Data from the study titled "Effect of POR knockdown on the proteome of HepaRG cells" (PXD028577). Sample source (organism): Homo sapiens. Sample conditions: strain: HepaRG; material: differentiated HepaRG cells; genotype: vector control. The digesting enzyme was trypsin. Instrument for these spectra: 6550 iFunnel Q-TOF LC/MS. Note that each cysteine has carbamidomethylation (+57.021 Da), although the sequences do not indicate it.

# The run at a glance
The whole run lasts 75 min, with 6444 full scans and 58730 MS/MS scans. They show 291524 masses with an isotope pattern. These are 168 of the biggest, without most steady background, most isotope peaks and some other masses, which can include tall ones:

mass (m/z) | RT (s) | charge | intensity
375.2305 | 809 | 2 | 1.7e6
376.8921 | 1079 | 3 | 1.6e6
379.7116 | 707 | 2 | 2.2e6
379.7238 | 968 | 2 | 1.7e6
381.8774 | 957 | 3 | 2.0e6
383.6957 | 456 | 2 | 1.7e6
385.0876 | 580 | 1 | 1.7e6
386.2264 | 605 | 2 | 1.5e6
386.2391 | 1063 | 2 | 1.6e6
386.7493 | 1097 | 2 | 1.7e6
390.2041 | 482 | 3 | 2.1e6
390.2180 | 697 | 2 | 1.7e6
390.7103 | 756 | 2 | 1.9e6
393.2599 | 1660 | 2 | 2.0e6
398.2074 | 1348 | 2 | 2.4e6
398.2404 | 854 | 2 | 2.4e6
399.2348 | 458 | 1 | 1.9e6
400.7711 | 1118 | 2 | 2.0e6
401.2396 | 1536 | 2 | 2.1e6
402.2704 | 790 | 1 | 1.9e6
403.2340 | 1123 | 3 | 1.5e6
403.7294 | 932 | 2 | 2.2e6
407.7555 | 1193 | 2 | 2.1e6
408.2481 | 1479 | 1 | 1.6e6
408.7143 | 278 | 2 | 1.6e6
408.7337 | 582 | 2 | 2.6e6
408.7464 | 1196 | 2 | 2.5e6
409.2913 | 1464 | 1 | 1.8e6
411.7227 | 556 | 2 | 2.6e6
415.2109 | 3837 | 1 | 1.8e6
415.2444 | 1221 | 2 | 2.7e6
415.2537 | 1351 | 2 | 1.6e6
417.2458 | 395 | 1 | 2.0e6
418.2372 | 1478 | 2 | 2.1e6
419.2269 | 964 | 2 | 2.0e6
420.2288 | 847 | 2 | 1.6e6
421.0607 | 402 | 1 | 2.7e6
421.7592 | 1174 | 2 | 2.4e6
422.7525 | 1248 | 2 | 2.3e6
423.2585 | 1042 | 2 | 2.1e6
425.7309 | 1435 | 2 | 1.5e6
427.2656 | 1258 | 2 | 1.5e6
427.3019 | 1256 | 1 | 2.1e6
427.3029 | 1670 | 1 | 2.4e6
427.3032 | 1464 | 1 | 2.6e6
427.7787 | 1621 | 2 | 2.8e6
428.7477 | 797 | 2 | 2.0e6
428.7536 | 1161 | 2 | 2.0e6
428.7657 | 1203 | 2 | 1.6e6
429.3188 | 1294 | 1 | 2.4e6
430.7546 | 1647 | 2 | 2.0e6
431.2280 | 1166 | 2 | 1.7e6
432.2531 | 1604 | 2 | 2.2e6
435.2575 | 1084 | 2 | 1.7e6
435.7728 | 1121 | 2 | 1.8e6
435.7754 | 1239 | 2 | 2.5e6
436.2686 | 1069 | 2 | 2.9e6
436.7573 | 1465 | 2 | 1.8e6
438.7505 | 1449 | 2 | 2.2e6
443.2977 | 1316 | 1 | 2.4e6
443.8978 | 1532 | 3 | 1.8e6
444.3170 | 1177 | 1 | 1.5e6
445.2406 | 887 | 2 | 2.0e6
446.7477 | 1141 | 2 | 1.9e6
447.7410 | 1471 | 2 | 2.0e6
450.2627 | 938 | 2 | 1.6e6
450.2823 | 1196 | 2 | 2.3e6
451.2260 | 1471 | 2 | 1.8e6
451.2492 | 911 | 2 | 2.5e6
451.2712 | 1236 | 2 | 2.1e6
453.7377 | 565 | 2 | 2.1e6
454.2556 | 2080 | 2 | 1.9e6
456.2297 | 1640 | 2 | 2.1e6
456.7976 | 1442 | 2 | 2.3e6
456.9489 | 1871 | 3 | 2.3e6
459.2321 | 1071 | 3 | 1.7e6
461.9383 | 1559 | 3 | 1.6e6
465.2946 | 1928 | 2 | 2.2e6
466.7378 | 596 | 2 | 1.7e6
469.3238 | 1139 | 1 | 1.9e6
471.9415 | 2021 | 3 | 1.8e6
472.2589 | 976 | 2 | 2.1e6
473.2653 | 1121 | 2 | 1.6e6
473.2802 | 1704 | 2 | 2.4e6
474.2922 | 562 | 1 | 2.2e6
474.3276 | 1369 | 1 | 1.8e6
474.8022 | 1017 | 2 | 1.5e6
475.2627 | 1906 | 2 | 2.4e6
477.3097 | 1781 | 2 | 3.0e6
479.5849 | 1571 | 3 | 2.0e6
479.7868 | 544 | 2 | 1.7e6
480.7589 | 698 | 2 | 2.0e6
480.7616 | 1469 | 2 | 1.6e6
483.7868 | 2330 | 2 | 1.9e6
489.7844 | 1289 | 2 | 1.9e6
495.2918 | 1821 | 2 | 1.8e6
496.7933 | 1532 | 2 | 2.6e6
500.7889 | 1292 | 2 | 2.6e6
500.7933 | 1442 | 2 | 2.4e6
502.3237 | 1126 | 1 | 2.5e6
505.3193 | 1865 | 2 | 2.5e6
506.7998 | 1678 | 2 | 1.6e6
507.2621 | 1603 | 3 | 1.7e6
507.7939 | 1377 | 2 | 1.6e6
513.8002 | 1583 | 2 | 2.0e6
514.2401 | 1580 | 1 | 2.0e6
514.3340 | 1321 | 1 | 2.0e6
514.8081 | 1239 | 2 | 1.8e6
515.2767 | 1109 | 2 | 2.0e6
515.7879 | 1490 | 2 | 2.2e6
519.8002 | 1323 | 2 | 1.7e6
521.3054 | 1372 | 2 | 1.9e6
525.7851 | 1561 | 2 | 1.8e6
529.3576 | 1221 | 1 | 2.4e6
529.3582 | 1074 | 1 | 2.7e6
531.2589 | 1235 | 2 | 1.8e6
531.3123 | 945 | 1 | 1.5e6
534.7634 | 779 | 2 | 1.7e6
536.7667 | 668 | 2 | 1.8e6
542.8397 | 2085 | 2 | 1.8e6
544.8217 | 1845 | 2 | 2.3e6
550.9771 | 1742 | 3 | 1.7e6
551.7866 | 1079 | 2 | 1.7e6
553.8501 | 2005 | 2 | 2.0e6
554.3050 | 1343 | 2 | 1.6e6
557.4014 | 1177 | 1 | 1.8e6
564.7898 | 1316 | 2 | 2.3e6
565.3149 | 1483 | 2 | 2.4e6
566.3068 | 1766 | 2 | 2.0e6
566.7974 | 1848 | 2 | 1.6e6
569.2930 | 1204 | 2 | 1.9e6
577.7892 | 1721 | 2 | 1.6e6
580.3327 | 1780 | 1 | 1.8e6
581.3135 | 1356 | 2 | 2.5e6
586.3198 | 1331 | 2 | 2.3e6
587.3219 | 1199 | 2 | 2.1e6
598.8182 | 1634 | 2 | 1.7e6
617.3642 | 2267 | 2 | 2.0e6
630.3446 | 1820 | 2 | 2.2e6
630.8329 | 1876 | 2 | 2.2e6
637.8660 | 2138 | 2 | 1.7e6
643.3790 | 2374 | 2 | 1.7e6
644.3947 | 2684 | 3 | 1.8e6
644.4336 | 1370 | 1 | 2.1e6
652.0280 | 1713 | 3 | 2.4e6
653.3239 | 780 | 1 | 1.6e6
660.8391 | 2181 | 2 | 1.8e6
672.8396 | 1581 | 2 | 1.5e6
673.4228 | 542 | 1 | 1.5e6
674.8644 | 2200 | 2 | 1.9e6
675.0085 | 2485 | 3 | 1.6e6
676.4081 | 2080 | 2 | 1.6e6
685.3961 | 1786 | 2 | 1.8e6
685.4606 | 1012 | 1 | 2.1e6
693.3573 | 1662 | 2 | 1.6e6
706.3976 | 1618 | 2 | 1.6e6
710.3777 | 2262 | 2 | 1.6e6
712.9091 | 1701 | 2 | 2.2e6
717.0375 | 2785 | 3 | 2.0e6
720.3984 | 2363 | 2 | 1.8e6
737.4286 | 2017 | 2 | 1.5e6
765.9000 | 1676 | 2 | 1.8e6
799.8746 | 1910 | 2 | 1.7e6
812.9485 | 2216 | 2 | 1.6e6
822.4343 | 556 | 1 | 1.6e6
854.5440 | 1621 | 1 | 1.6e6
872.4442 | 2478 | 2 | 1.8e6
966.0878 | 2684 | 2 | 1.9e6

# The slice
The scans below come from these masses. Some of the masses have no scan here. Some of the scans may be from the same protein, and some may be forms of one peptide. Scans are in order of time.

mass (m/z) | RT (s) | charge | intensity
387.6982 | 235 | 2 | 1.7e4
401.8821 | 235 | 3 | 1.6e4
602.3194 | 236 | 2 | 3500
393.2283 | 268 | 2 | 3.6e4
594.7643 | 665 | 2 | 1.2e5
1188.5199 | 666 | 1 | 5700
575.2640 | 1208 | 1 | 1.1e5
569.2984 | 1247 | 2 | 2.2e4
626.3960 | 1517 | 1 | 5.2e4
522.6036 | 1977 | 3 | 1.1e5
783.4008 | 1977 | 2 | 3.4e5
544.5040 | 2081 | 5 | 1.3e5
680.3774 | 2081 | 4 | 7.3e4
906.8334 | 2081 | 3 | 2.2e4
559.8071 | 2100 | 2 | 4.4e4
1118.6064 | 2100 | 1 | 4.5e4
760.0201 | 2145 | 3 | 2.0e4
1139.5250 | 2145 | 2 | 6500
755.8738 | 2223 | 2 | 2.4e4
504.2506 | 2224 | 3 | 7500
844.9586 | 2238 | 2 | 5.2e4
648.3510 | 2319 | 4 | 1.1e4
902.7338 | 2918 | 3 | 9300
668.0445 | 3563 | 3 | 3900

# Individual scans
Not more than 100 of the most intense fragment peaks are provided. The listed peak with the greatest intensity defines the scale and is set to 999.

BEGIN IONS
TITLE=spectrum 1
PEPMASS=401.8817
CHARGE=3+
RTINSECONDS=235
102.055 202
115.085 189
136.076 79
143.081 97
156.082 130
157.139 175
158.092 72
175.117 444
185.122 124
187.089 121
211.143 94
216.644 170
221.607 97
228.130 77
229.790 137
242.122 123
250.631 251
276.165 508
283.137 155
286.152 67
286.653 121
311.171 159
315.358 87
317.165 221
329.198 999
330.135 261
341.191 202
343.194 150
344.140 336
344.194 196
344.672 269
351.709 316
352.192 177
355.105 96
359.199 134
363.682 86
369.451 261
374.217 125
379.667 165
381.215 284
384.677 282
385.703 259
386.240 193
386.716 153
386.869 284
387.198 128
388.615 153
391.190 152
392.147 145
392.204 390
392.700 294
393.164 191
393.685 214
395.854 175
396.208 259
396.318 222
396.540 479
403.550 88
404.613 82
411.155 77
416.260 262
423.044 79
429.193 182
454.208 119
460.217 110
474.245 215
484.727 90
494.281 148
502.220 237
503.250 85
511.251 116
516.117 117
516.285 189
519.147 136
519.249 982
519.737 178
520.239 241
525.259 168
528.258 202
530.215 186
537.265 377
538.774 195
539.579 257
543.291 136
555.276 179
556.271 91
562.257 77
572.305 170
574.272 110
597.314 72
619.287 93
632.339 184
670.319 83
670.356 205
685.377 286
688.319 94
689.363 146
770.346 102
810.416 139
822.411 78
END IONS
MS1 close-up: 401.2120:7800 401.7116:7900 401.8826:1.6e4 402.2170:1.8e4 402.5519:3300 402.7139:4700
Identified fragments: 102.06 -> imm E, 158.09 -> y1-NH3, 175.12 -> y1, 276.17 -> y2, 286.65 -> b5(2+), 343.19 -> b6(2+), 352.19 -> y6(2+), 386.24 -> b3, 387.20 -> y3-H2O, 396.21 -> prec-NH3(3+), 429.19 -> int EDAL, 502.22 -> y4-NH3, 519.25 -> y4, 555.28 -> b5-NH3, 572.31 -> b5, 632.34 -> y5, 685.38 -> b6
Possible identities:
* KKEDALNETR	firm
From: Clusterin (CLU, P10909)

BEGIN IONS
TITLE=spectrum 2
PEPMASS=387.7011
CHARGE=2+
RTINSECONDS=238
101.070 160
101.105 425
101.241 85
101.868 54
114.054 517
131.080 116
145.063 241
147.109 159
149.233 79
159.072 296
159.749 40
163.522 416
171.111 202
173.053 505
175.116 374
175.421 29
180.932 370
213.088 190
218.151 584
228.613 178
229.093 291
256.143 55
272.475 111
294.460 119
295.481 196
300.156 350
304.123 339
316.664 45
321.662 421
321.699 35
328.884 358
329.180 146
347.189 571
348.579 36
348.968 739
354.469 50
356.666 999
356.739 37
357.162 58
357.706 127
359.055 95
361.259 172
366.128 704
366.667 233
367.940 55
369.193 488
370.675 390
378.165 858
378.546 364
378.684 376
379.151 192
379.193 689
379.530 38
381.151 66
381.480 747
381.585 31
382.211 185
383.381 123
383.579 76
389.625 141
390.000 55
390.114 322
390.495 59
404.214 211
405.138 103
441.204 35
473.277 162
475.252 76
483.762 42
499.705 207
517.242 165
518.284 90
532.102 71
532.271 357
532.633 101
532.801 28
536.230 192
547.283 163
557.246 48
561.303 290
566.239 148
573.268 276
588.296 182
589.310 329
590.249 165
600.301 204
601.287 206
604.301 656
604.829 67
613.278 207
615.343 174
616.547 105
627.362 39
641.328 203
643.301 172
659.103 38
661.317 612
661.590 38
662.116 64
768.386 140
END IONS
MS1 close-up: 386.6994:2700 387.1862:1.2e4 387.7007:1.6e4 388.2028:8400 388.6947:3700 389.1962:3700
Identified fragments: 101.07 -> imm Q, 171.11 -> b2, 218.15 -> y2, 300.16 -> b3, 329.18 -> y3-H2O, 347.19 -> y3, 379.19 -> prec-NH3(2+), 475.25 -> y4, 557.25 -> b5, 604.30 -> y5, 643.30 -> y6-H2O, 661.32 -> y6
Possible identities:
* LGEQEAK	firm
From: Importin subunit alpha-5 (KPNA1, P52294)

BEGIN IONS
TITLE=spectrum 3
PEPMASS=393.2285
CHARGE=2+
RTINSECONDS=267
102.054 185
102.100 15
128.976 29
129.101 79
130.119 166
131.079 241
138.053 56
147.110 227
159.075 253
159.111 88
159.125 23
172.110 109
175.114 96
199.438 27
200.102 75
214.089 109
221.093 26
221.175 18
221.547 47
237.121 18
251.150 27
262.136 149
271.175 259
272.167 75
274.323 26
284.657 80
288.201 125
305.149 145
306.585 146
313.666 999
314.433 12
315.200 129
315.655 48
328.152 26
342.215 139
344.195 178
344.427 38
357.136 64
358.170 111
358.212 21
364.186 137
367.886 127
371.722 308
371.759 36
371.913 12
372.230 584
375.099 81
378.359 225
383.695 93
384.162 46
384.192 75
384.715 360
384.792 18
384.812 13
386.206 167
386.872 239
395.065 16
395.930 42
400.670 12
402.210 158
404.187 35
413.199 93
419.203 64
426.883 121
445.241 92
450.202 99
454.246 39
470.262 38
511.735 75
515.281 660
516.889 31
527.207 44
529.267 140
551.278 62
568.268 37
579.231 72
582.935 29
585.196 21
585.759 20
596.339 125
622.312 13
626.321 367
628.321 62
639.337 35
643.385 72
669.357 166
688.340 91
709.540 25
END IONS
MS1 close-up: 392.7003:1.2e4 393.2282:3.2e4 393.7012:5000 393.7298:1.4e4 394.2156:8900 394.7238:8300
Identified fragments: 102.05 -> imm E, 129.10 -> y1-H2O, 271.18 -> b2, 284.66 -> b5(2+), 315.20 -> y3, 342.22 -> b3, 384.72 -> prec-NH3(2+), 515.28 -> y5, 551.28 -> b5-NH3, 622.31 -> b6-NH3, 639.34 -> b6, 643.39 -> y6
Possible identities:
* [+43.0058]-VKAEPAK	tentative
* VK[+43.0058]AEPAK	tentative
Positional isomers that this scan does not fully resolve.
From: Phosphoglycerate kinase 1 (PGK1, P00558)

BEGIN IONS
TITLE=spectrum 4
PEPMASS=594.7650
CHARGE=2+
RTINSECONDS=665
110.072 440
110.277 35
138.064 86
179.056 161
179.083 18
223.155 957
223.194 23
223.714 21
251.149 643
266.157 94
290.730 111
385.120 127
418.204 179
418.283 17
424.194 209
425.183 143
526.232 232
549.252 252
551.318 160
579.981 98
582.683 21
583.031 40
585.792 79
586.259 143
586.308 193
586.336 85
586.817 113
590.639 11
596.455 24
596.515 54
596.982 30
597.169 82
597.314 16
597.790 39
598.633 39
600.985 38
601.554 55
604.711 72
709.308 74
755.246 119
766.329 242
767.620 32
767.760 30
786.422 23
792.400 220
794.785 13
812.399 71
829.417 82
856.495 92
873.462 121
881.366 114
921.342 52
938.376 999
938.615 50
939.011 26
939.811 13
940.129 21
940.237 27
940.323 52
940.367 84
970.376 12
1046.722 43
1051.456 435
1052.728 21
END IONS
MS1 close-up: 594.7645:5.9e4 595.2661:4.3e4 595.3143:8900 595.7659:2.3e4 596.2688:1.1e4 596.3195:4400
Identified fragments: 110.07 -> imm H, 223.16 -> a2, 251.15 -> b2, 526.23 -> y9(2+), 709.31 -> y5, 766.33 -> y6, 921.34 -> y8-NH3, 938.38 -> y8, 1051.46 -> y9
Possible identities:
* HIGDGCCLTR	firm
From: Thiol S-methyltransferase TMT1B (TMT1B, Q6UX53)

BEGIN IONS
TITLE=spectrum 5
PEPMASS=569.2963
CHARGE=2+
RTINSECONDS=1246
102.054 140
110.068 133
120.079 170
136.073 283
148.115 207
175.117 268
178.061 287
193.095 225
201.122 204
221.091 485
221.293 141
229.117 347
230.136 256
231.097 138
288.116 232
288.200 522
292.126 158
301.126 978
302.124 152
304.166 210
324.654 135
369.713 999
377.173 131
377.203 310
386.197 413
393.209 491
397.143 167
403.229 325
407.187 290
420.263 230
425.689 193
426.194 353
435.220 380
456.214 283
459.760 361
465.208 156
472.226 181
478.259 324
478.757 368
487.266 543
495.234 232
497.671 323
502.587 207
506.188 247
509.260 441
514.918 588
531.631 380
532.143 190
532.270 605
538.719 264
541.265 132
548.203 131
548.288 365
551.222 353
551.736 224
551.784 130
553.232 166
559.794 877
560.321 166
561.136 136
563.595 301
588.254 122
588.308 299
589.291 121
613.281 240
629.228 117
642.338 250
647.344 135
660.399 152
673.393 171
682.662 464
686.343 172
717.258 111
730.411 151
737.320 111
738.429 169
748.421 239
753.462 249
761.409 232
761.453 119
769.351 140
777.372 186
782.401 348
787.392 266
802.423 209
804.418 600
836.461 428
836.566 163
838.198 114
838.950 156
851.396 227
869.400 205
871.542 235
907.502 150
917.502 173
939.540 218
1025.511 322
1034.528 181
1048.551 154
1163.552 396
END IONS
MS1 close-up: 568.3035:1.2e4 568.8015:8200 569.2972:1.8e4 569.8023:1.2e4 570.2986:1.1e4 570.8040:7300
Identified fragments: 102.05 -> imm E, 136.07 -> imm Y, 175.12 -> y1, 193.10 -> a2, 221.09 -> b2, 288.20 -> y2, 386.20 -> y3-NH3, 403.23 -> y3, 435.22 -> b4, 532.27 -> y4, 588.31 -> b5-H2O, 589.29 -> b5-NH3, 686.34 -> y5-NH3, 787.39 -> y6-NH3, 804.42 -> y6, 917.50 -> y7
Possible identities:
* GYLTK[+43.0058]EDLR	good
From: Protein S100-A10 (S100A10, P60903)

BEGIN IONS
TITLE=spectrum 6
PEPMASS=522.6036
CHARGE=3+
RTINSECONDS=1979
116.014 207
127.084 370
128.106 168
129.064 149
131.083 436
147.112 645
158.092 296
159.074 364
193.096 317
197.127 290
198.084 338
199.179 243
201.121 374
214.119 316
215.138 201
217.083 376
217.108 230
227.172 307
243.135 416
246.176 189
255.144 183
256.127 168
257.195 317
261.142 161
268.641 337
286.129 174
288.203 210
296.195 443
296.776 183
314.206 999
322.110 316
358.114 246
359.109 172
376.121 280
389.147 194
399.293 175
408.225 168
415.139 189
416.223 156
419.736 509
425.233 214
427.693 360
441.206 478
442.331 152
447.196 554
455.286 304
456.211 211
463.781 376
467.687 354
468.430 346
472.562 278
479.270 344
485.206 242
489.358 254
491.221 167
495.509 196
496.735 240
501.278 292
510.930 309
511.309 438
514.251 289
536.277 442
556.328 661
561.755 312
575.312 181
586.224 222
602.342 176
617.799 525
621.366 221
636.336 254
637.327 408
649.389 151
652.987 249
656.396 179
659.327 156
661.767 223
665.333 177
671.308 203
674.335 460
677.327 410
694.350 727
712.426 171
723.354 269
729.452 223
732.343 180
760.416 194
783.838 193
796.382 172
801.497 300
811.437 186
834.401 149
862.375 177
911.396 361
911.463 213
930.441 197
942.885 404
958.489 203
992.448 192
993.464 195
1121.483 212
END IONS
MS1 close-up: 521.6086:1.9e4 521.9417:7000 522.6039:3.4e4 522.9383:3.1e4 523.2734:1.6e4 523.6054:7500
Identified fragments: 147.11 -> y1, 201.12 -> b2, 268.64 -> y5(2+), 296.20 -> b3-H2O, 314.21 -> b3, 408.23 -> y3, 427.69 -> y8(2+), 447.20 -> y9-H2O(2+), 455.29 -> int LLEV, 456.21 -> y9(2+), 479.27 -> y4, 496.74 -> y10-H2O(2+), 536.28 -> y5, 556.33 -> b5, 561.76 -> y11-NH3(2+), 617.80 -> y12-H2O(2+), 637.33 -> y6, 674.34 -> y13-H2O(2+), 677.33 -> y7-NH3, 694.35 -> y7, 712.43 -> b7, 911.40 -> y9, 911.46 -> b9-H2O, 992.45 -> y10-H2O, 993.46 -> y10-NH3, 1121.48 -> y11-H2O
Possible identities:
* LSLLEVGCGTGANFK	firm
From: Thiol S-methyltransferase TMT1A (TMT1A, Q9H8H3)

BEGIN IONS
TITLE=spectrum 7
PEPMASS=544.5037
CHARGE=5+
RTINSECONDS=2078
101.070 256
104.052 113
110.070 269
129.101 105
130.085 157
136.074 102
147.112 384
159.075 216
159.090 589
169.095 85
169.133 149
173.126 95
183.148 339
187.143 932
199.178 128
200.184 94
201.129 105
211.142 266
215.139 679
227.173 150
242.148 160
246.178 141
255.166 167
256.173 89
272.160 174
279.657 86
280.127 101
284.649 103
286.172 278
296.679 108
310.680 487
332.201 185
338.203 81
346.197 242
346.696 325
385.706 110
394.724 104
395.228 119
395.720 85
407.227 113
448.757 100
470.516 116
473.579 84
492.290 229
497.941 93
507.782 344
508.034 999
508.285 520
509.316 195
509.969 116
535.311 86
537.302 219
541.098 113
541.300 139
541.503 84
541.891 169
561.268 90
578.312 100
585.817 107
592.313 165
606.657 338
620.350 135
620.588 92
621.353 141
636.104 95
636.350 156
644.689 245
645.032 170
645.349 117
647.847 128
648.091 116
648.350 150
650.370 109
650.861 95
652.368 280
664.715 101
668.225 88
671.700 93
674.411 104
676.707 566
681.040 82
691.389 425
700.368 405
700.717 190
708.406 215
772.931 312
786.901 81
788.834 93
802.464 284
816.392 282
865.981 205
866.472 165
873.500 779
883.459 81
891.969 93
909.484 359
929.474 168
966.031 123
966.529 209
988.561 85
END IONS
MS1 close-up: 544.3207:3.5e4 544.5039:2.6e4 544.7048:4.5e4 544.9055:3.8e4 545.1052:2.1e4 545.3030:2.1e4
Identified fragments: 101.07 -> imm Q, 110.07 -> imm H, 129.10 -> y1-H2O, 130.09 -> y1-NH3, 136.07 -> imm Y, 147.11 -> y1, 159.09 -> imm W, 242.15 -> b2, 246.18 -> y2, 310.68 -> b5(2+), 346.20 -> b6(2+), 394.72 -> b7(2+), 407.23 -> y7(2+), 492.29 -> b4, 537.30 -> y5, 541.10 -> prec-NH3(5+), 541.30 -> prec-NH3(5+)+i, 541.50 -> prec-NH3(5+)+2i, 606.66 -> y15(3+), 620.35 -> b5, 676.71 -> y17(3+), 691.39 -> b6, 700.37 -> y6, 708.41 -> y12(2+), 772.93 -> y13(2+), 865.98 -> y14(2+), 909.48 -> y15(2+), 966.03 -> y16(2+), 966.53 -> y16(2+)+i, 988.56 -> b9
Possible identities:
* LQHIQAPLSWELVRPHIYGYAVK	firm
From: Thiol S-methyltransferase TMT1A (TMT1A, Q9H8H3)

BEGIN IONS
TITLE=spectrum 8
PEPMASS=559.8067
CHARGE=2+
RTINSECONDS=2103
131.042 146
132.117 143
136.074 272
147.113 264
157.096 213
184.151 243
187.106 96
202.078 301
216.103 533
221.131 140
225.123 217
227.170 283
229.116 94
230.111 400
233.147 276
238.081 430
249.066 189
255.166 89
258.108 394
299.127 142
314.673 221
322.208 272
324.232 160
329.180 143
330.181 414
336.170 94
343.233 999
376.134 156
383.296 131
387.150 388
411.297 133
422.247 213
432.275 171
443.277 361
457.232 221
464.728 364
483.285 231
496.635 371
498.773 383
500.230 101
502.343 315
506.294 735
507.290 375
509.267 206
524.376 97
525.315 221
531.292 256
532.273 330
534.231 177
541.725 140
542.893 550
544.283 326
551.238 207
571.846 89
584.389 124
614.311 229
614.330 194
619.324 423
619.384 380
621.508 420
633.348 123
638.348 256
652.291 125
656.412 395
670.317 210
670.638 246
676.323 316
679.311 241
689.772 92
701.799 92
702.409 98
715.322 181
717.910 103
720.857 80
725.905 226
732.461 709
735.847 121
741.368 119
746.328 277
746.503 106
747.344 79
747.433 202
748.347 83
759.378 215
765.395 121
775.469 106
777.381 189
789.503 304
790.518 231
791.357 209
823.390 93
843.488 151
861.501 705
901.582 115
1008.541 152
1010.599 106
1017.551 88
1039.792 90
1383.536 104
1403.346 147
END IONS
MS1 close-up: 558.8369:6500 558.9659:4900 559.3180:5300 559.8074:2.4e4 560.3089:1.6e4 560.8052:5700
Identified fragments: 147.11 -> y1, 230.11 -> a2, 258.11 -> b2, 314.67 -> b5(2+), 387.15 -> b3, 422.25 -> y7-H2O(2+), 500.23 -> b4, 619.38 -> y5, 732.46 -> y6, 843.49 -> y7-H2O, 861.50 -> y7
Possible identities:
* EQELKSRTK	good
From: Titin (TTN, Q8WZ42)

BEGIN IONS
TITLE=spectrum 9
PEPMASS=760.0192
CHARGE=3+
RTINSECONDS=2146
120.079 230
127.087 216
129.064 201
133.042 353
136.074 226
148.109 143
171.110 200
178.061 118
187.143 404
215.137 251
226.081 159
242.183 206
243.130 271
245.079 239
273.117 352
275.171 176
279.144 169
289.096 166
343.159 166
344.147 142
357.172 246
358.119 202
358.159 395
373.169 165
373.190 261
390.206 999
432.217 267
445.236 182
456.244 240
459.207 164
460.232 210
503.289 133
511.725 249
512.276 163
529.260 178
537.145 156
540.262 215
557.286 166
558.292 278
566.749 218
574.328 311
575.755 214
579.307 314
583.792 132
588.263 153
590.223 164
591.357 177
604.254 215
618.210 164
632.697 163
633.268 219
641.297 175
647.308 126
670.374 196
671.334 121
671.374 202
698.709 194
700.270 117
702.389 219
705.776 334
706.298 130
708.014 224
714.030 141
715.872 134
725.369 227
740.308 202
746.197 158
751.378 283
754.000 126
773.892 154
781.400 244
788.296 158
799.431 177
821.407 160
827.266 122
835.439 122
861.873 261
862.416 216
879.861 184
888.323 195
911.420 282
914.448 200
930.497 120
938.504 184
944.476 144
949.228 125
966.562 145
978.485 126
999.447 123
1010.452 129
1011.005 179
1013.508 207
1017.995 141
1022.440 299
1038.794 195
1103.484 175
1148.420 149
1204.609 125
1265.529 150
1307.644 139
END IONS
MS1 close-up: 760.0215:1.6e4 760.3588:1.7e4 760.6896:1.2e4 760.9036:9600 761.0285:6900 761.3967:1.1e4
Identified fragments: 133.04 -> imm C(cam), 187.14 -> a2, 215.14 -> b2, 343.16 -> int DQV, 357.17 -> int LDQ, 358.16 -> int LED, 390.21 -> y3, 456.24 -> int LDQV, 503.29 -> y4, 511.73 -> y8(2+), 540.26 -> b5-NH3, 557.29 -> b5, 566.75 -> y9-H2O(2+), 574.33 -> y5, 575.76 -> y9(2+), 633.27 -> y10(2+), 670.37 -> b6, 702.39 -> y6, 740.31 -> y12(2+), 754.00 -> prec-H2O(3+), 781.40 -> b7-H2O, 862.42 -> y7, 914.45 -> b8, 1013.51 -> b9, 1022.44 -> y8, 1265.53 -> y10
Possible identities:
* TLDQVLEDVDQCCQALSQR	firm
From: Metaxin-2 (MTX2, O75431)

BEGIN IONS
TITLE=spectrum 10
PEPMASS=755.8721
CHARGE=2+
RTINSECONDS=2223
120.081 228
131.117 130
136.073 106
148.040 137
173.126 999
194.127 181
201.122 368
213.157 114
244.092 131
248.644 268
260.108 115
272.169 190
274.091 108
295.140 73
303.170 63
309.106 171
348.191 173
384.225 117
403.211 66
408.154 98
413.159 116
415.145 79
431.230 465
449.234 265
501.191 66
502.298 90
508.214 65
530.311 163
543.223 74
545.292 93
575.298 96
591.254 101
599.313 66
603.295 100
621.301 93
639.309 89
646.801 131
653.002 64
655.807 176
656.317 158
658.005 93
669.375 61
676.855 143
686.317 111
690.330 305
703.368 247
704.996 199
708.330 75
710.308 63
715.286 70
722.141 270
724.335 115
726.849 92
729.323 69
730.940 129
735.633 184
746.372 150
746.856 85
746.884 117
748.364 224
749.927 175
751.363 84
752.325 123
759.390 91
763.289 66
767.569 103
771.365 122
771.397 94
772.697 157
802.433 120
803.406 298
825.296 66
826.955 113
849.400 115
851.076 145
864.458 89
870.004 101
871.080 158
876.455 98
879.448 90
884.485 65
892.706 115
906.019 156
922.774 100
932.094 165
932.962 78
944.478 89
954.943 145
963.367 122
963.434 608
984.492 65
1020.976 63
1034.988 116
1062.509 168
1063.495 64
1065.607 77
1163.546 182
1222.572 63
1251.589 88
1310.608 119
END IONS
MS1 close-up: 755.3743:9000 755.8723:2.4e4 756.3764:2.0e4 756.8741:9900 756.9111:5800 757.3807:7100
Identified fragments: 120.08 -> imm F, 173.13 -> a2, 201.12 -> b2, 272.17 -> y2, 348.19 -> b3, 403.21 -> y3, 431.23 -> b4-H2O, 449.23 -> b4, 575.30 -> y5, 646.80 -> y11-H2O(2+), 655.81 -> y11(2+), 690.33 -> y6, 708.33 -> b6, 746.86 -> prec-H2O(2+), 803.41 -> y7, 963.43 -> y8, 1062.51 -> y9, 1163.55 -> y10, 1310.61 -> y11
Possible identities:
* SIFTVCLDATMPR	firm
From: Carnitine O-acetyltransferase (CRAT, P43155)

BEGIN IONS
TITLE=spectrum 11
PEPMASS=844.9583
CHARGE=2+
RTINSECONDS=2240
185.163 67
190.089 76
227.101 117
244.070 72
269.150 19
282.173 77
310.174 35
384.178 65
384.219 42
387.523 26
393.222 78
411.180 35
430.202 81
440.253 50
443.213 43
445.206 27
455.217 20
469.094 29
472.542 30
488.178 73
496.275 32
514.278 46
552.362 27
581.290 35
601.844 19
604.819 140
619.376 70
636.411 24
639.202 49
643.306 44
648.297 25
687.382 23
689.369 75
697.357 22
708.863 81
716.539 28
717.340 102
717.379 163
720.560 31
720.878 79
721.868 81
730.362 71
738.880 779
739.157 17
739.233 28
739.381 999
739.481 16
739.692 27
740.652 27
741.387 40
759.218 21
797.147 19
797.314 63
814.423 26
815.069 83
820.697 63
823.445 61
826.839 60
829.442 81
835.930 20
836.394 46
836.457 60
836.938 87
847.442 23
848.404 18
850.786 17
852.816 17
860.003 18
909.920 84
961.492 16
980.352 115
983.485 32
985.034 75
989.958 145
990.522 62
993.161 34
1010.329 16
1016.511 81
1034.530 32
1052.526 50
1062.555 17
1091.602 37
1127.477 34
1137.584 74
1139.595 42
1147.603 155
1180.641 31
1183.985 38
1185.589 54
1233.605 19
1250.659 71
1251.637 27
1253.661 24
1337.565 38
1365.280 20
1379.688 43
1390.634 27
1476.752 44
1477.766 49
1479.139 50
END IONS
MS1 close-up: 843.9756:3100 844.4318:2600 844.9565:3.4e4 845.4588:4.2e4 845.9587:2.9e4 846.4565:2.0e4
Identified fragments: 185.16 -> a2, 717.38 -> y6-CH4SO, 730.36 -> y12-NH3(2+), 738.88 -> y12(2+), 739.38 -> y12(2+)+i, 836.46 -> prec-NH3(2+), 1137.58 -> y9, 1250.66 -> y10, 1476.75 -> y12, 1477.77 -> y12+i
Possible identities:
* IVEPLKDIETM[+15.9949]EKK	tentative
From: Titin (TTN, Q8WZ42), if the peptide is right

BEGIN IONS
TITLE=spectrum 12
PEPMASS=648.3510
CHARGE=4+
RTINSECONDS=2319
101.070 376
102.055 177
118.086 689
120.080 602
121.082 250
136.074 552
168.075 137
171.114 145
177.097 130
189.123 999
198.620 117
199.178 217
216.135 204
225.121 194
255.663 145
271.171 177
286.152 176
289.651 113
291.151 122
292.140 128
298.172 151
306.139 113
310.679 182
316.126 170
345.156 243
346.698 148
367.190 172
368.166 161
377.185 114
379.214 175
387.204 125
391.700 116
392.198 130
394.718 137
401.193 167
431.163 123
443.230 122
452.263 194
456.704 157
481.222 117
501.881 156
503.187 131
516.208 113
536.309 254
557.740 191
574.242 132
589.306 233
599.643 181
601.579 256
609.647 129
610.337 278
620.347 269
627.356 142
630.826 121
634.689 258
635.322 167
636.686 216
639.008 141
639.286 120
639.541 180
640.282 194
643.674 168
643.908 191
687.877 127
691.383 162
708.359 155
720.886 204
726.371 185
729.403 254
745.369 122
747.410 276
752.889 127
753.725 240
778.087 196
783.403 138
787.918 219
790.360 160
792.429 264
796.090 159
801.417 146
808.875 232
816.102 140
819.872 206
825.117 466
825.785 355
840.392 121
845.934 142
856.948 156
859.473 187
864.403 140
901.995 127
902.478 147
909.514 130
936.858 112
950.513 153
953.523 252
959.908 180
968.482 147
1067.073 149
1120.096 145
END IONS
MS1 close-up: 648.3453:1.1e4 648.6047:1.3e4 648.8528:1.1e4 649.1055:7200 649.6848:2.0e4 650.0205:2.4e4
Compared with scan 7, this peptide measures about 128.11 Da lighter. The peaks in common include scan 7's b5, b5(2+), b6 and b7(2+). Moved by the same mass, divided by the ion's charge: scan 7's y16(2+) to 902.00 (y15(2+) here).
Identified fragments: 101.07 -> imm Q, 102.06 -> imm E, 118.09 -> y1, 136.07 -> imm Y, 189.12 -> y2, 225.12 -> b2-NH3, 310.68 -> b5(2+), 379.21 -> b3, 387.20 -> int LSW, 394.72 -> b7(2+), 620.35 -> b5, 691.38 -> b6, 801.42 -> b20(3+), 825.12 -> b21(3+), 902.00 -> y15(2+), 950.51 -> y16(2+), 953.52 -> b16(2+), 1120.10 -> b19(2+)
Possible identities:
* LQHIQAPLSWELVRPHIYGYAV	tentative
From: Thiol S-methyltransferase TMT1A (TMT1A, Q9H8H3), if the peptide is right

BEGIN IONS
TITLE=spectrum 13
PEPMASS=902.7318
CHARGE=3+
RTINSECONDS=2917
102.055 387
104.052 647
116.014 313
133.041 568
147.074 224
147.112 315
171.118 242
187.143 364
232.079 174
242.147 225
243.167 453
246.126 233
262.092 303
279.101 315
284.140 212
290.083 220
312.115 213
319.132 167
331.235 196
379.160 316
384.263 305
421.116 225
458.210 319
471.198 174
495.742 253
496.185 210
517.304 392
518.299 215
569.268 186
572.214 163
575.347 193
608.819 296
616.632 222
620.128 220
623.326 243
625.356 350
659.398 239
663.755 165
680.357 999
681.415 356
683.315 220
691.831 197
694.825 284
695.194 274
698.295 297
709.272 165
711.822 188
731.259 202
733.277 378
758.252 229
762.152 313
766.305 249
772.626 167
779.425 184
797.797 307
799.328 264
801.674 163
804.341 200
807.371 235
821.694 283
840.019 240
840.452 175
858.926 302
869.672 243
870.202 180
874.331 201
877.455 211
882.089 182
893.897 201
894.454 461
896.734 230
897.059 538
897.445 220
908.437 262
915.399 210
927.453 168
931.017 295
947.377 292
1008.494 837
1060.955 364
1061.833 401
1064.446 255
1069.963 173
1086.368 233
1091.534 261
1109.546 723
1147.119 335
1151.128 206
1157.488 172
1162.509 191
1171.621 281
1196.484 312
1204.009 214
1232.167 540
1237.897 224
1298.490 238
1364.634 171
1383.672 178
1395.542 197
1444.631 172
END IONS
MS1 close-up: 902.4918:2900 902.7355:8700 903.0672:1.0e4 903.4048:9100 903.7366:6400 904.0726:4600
Identified fragments: 102.06 -> imm E, 104.05 -> imm M, 133.04 -> imm C(cam), 147.11 -> y1, 243.17 -> y2-NH3, 331.24 -> y3, 421.12 -> int MEC, 495.74 -> y9-H2O(2+), 569.27 -> b5, 680.36 -> y6, 683.32 -> b7, 691.83 -> y12(2+), 779.43 -> y7, 894.45 -> y8, 896.73 -> prec-H2O(3+), 897.06 -> prec-NH3(3+), 915.40 -> b9-H2O, 1008.49 -> y9, 1060.96 -> y19-NH3(2+), 1064.45 -> b10, 1091.53 -> y10-H2O, 1109.55 -> y10, 1162.51 -> y20(2+), 1364.63 -> y12-H2O
Possible identities:
* VADPWGGSYMMECLTNDVYDAALK	firm
From: Methylmalonyl-CoA mutase, mitochondrial (MMUT, P22033)

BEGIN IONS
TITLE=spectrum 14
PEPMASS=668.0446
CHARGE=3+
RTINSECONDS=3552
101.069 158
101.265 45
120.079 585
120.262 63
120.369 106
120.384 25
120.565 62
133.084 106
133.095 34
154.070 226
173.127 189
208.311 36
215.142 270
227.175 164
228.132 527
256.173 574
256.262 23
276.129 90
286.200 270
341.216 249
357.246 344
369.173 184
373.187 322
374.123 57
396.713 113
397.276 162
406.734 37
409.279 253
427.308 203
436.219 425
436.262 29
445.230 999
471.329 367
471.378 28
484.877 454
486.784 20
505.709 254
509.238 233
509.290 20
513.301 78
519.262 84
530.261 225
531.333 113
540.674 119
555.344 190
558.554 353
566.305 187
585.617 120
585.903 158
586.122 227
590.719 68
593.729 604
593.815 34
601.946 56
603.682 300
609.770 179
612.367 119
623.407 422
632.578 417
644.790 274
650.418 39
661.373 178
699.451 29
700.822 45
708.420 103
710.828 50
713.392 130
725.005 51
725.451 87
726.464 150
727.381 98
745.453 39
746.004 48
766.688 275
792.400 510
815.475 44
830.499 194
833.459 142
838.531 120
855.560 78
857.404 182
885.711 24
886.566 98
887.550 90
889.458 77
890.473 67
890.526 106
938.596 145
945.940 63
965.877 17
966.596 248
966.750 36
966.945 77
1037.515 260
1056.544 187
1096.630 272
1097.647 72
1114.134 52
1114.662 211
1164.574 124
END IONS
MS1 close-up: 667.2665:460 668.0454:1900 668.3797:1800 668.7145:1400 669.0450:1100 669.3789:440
Identified fragments: 101.07 -> imm Q, 120.08 -> imm F, 228.13 -> b2, 341.22 -> b3, 373.19 -> int QFP, 436.22 -> y7-H2O(2+), 445.23 -> y7(2+), 555.34 -> b5, 566.31 -> y4, 612.37 -> b6, 708.42 -> b7-NH3, 725.45 -> b7, 792.40 -> y6, 838.53 -> b8, 889.46 -> y7, 938.60 -> a9, 966.60 -> b9, 1096.63 -> b10-NH3, 1164.57 -> y9
Possible identities:
* LNLLTGLLQFPPELMFR	firm
From: 2-oxoadipate dehydrogenase complex component E1 (DHTKD1, Q96HY7)

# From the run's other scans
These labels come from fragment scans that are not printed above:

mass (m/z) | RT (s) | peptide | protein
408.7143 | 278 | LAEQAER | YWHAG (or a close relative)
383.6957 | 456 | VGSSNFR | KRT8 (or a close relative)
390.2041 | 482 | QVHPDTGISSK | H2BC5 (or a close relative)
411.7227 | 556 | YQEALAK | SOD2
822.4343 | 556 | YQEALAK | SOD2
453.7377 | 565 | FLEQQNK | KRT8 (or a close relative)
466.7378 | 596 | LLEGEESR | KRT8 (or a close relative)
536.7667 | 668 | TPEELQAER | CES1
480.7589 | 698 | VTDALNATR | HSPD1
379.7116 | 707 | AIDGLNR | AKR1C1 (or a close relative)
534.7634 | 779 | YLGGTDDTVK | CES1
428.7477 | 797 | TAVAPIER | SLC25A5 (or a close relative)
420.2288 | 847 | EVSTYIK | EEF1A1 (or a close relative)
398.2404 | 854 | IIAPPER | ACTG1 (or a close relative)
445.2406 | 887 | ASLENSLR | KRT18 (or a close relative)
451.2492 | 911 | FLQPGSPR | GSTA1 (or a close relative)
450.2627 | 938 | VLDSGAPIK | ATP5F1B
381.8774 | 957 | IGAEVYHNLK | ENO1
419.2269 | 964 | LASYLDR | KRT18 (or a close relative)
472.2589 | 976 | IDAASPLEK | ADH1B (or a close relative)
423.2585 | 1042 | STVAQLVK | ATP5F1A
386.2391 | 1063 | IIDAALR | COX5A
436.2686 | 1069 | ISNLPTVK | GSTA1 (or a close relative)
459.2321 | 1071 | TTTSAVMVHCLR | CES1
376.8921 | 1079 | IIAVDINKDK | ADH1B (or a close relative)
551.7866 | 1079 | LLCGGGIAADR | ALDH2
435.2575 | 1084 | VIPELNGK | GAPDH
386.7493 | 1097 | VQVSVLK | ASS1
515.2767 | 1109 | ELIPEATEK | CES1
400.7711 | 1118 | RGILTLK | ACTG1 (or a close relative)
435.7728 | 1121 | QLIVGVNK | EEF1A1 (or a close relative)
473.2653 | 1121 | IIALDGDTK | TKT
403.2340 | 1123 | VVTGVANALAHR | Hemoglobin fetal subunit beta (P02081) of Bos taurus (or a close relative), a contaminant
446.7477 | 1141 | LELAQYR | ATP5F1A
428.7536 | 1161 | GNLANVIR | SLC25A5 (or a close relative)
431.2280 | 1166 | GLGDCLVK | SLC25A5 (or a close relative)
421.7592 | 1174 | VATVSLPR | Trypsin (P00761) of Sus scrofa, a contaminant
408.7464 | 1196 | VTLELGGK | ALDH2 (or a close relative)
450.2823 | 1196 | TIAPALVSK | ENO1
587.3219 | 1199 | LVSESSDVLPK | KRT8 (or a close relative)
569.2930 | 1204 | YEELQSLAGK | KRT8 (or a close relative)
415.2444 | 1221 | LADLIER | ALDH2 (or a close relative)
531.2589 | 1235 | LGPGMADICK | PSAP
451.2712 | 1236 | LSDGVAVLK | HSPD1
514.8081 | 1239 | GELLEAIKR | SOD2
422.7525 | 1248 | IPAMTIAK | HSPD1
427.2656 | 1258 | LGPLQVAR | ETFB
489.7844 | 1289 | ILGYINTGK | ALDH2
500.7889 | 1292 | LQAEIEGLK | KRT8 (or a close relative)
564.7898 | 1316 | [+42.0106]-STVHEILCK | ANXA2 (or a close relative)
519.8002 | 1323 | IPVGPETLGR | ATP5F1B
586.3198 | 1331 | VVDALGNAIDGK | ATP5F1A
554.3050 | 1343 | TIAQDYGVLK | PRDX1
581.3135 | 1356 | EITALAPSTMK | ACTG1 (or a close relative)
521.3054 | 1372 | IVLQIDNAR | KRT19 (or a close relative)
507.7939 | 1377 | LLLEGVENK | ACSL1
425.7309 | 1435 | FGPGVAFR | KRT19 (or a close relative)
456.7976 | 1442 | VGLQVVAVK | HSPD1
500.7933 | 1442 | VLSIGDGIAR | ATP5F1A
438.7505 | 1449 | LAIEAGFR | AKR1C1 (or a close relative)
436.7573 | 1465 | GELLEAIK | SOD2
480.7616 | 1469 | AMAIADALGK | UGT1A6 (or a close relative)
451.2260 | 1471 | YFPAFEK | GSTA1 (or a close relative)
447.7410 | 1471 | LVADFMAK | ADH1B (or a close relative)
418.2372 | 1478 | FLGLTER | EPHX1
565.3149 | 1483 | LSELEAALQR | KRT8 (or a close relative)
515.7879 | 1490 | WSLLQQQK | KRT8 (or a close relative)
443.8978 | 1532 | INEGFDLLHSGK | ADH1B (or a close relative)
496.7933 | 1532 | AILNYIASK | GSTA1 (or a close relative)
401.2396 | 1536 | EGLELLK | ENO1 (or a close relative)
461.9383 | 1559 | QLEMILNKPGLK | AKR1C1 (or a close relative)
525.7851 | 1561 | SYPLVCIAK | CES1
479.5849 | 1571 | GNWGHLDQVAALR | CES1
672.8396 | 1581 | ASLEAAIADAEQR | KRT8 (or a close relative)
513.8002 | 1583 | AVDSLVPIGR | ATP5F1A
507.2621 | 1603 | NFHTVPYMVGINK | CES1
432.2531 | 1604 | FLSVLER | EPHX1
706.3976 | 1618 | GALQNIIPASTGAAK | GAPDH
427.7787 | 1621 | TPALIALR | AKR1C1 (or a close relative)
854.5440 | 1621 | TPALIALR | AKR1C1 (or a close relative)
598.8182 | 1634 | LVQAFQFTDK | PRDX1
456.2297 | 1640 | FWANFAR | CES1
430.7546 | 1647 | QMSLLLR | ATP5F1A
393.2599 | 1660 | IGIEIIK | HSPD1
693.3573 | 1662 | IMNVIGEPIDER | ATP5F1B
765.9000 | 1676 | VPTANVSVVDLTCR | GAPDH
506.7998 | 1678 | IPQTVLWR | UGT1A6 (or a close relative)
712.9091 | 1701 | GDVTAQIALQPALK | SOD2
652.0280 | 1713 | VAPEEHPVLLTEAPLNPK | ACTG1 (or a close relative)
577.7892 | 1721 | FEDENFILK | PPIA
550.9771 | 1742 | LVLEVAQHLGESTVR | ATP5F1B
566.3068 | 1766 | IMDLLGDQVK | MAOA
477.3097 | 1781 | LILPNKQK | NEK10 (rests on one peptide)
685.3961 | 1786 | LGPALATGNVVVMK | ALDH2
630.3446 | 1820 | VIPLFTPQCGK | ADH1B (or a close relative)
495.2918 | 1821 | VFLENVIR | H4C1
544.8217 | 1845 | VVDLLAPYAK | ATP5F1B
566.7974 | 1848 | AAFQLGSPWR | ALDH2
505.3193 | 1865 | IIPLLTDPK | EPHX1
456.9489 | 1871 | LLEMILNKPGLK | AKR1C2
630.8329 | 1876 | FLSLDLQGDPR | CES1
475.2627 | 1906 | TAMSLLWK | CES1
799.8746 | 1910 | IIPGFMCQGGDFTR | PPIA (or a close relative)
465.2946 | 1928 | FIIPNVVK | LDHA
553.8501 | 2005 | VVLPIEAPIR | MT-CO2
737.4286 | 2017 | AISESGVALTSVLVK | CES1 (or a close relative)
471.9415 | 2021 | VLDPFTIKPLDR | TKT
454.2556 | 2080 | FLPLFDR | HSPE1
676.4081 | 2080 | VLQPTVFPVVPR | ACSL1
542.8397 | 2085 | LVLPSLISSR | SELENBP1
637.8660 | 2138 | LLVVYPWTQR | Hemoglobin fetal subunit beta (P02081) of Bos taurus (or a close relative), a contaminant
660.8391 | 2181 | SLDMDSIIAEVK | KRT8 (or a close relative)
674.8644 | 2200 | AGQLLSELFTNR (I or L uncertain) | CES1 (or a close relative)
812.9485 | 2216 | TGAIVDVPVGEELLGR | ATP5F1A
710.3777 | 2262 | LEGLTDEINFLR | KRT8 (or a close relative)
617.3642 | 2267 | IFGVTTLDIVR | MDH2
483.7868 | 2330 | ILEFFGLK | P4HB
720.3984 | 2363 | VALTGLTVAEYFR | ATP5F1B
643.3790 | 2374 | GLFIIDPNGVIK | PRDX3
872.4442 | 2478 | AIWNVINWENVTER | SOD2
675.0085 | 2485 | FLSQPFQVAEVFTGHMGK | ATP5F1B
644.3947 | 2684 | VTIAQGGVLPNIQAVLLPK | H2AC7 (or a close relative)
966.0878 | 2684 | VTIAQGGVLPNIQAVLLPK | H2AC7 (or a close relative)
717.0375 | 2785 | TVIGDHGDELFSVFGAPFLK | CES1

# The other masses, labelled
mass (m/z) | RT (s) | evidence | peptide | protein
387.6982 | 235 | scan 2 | LGEQEAK | KPNA1
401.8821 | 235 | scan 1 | KKEDALNETR | CLU
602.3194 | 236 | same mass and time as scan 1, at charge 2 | KKEDALNETR | CLU
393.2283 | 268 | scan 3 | [+43.0058]-VKAEPAK (site uncertain) | PGK1
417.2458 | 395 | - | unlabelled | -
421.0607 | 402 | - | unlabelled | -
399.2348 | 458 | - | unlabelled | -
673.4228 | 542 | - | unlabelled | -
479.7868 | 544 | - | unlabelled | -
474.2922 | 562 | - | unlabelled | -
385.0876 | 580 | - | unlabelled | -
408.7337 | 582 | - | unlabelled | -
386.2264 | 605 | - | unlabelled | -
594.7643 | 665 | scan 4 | HIGDGCCLTR | TMT1B
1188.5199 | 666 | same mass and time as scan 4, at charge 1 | HIGDGCCLTR | TMT1B
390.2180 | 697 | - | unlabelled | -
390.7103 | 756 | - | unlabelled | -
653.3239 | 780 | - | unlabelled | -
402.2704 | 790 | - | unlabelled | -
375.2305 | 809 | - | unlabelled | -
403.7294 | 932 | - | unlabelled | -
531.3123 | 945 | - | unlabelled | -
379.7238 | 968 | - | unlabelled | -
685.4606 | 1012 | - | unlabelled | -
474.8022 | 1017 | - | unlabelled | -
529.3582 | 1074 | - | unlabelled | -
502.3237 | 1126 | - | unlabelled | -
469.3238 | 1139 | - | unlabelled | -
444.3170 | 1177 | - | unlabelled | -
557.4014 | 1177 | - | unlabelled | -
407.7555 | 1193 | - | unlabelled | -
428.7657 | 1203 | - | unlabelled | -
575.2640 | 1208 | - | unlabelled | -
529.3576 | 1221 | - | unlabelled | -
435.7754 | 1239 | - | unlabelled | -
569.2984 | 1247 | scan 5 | GYLTK[+43.0058]EDLR | S100A10
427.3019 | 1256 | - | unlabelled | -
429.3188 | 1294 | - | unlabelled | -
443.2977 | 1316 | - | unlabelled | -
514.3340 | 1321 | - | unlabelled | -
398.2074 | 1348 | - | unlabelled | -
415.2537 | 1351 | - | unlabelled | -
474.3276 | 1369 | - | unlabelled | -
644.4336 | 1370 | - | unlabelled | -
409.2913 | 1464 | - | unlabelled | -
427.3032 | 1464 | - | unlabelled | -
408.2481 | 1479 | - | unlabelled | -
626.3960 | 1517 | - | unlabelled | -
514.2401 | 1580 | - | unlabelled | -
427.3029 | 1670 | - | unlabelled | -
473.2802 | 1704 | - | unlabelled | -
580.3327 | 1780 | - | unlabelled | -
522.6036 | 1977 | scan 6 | LSLLEVGCGTGANFK | TMT1A
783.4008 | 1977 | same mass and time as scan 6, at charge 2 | LSLLEVGCGTGANFK | TMT1A
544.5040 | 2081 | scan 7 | LQHIQAPLSWELVRPHIYGYAVK | TMT1A
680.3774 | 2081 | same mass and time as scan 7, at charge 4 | LQHIQAPLSWELVRPHIYGYAVK | TMT1A
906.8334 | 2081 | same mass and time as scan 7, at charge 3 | LQHIQAPLSWELVRPHIYGYAVK | TMT1A
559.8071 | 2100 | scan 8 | EQELKSRTK | TTN
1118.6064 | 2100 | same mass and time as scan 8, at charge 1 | EQELKSRTK | TTN
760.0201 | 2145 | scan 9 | TLDQVLEDVDQCCQALSQR | MTX2
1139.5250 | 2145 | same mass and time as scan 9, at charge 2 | TLDQVLEDVDQCCQALSQR | MTX2
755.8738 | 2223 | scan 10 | SIFTVCLDATMPR | CRAT
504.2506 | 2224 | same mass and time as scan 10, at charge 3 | SIFTVCLDATMPR | CRAT
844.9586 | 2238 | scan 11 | IVEPLKDIETM[+15.9949]EKK (uncertain) | TTN, if the peptide is right
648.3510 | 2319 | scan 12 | LQHIQAPLSWELVRPHIYGYAV (uncertain) | TMT1A, if the peptide is right
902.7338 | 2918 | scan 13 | VADPWGGSYMMECLTNDVYDAALK | MMUT
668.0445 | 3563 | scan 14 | LNLLTGLLQFPPELMFR | DHTKD1
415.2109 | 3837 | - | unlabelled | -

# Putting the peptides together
- Scans 6 and 7: 2 peptides of Thiol S-methyltransferase TMT1A (TMT1A, Q9H8H3). These scans cover residues 72-86 and 222-244 of its 244 residues. Scan 12 may belong here too.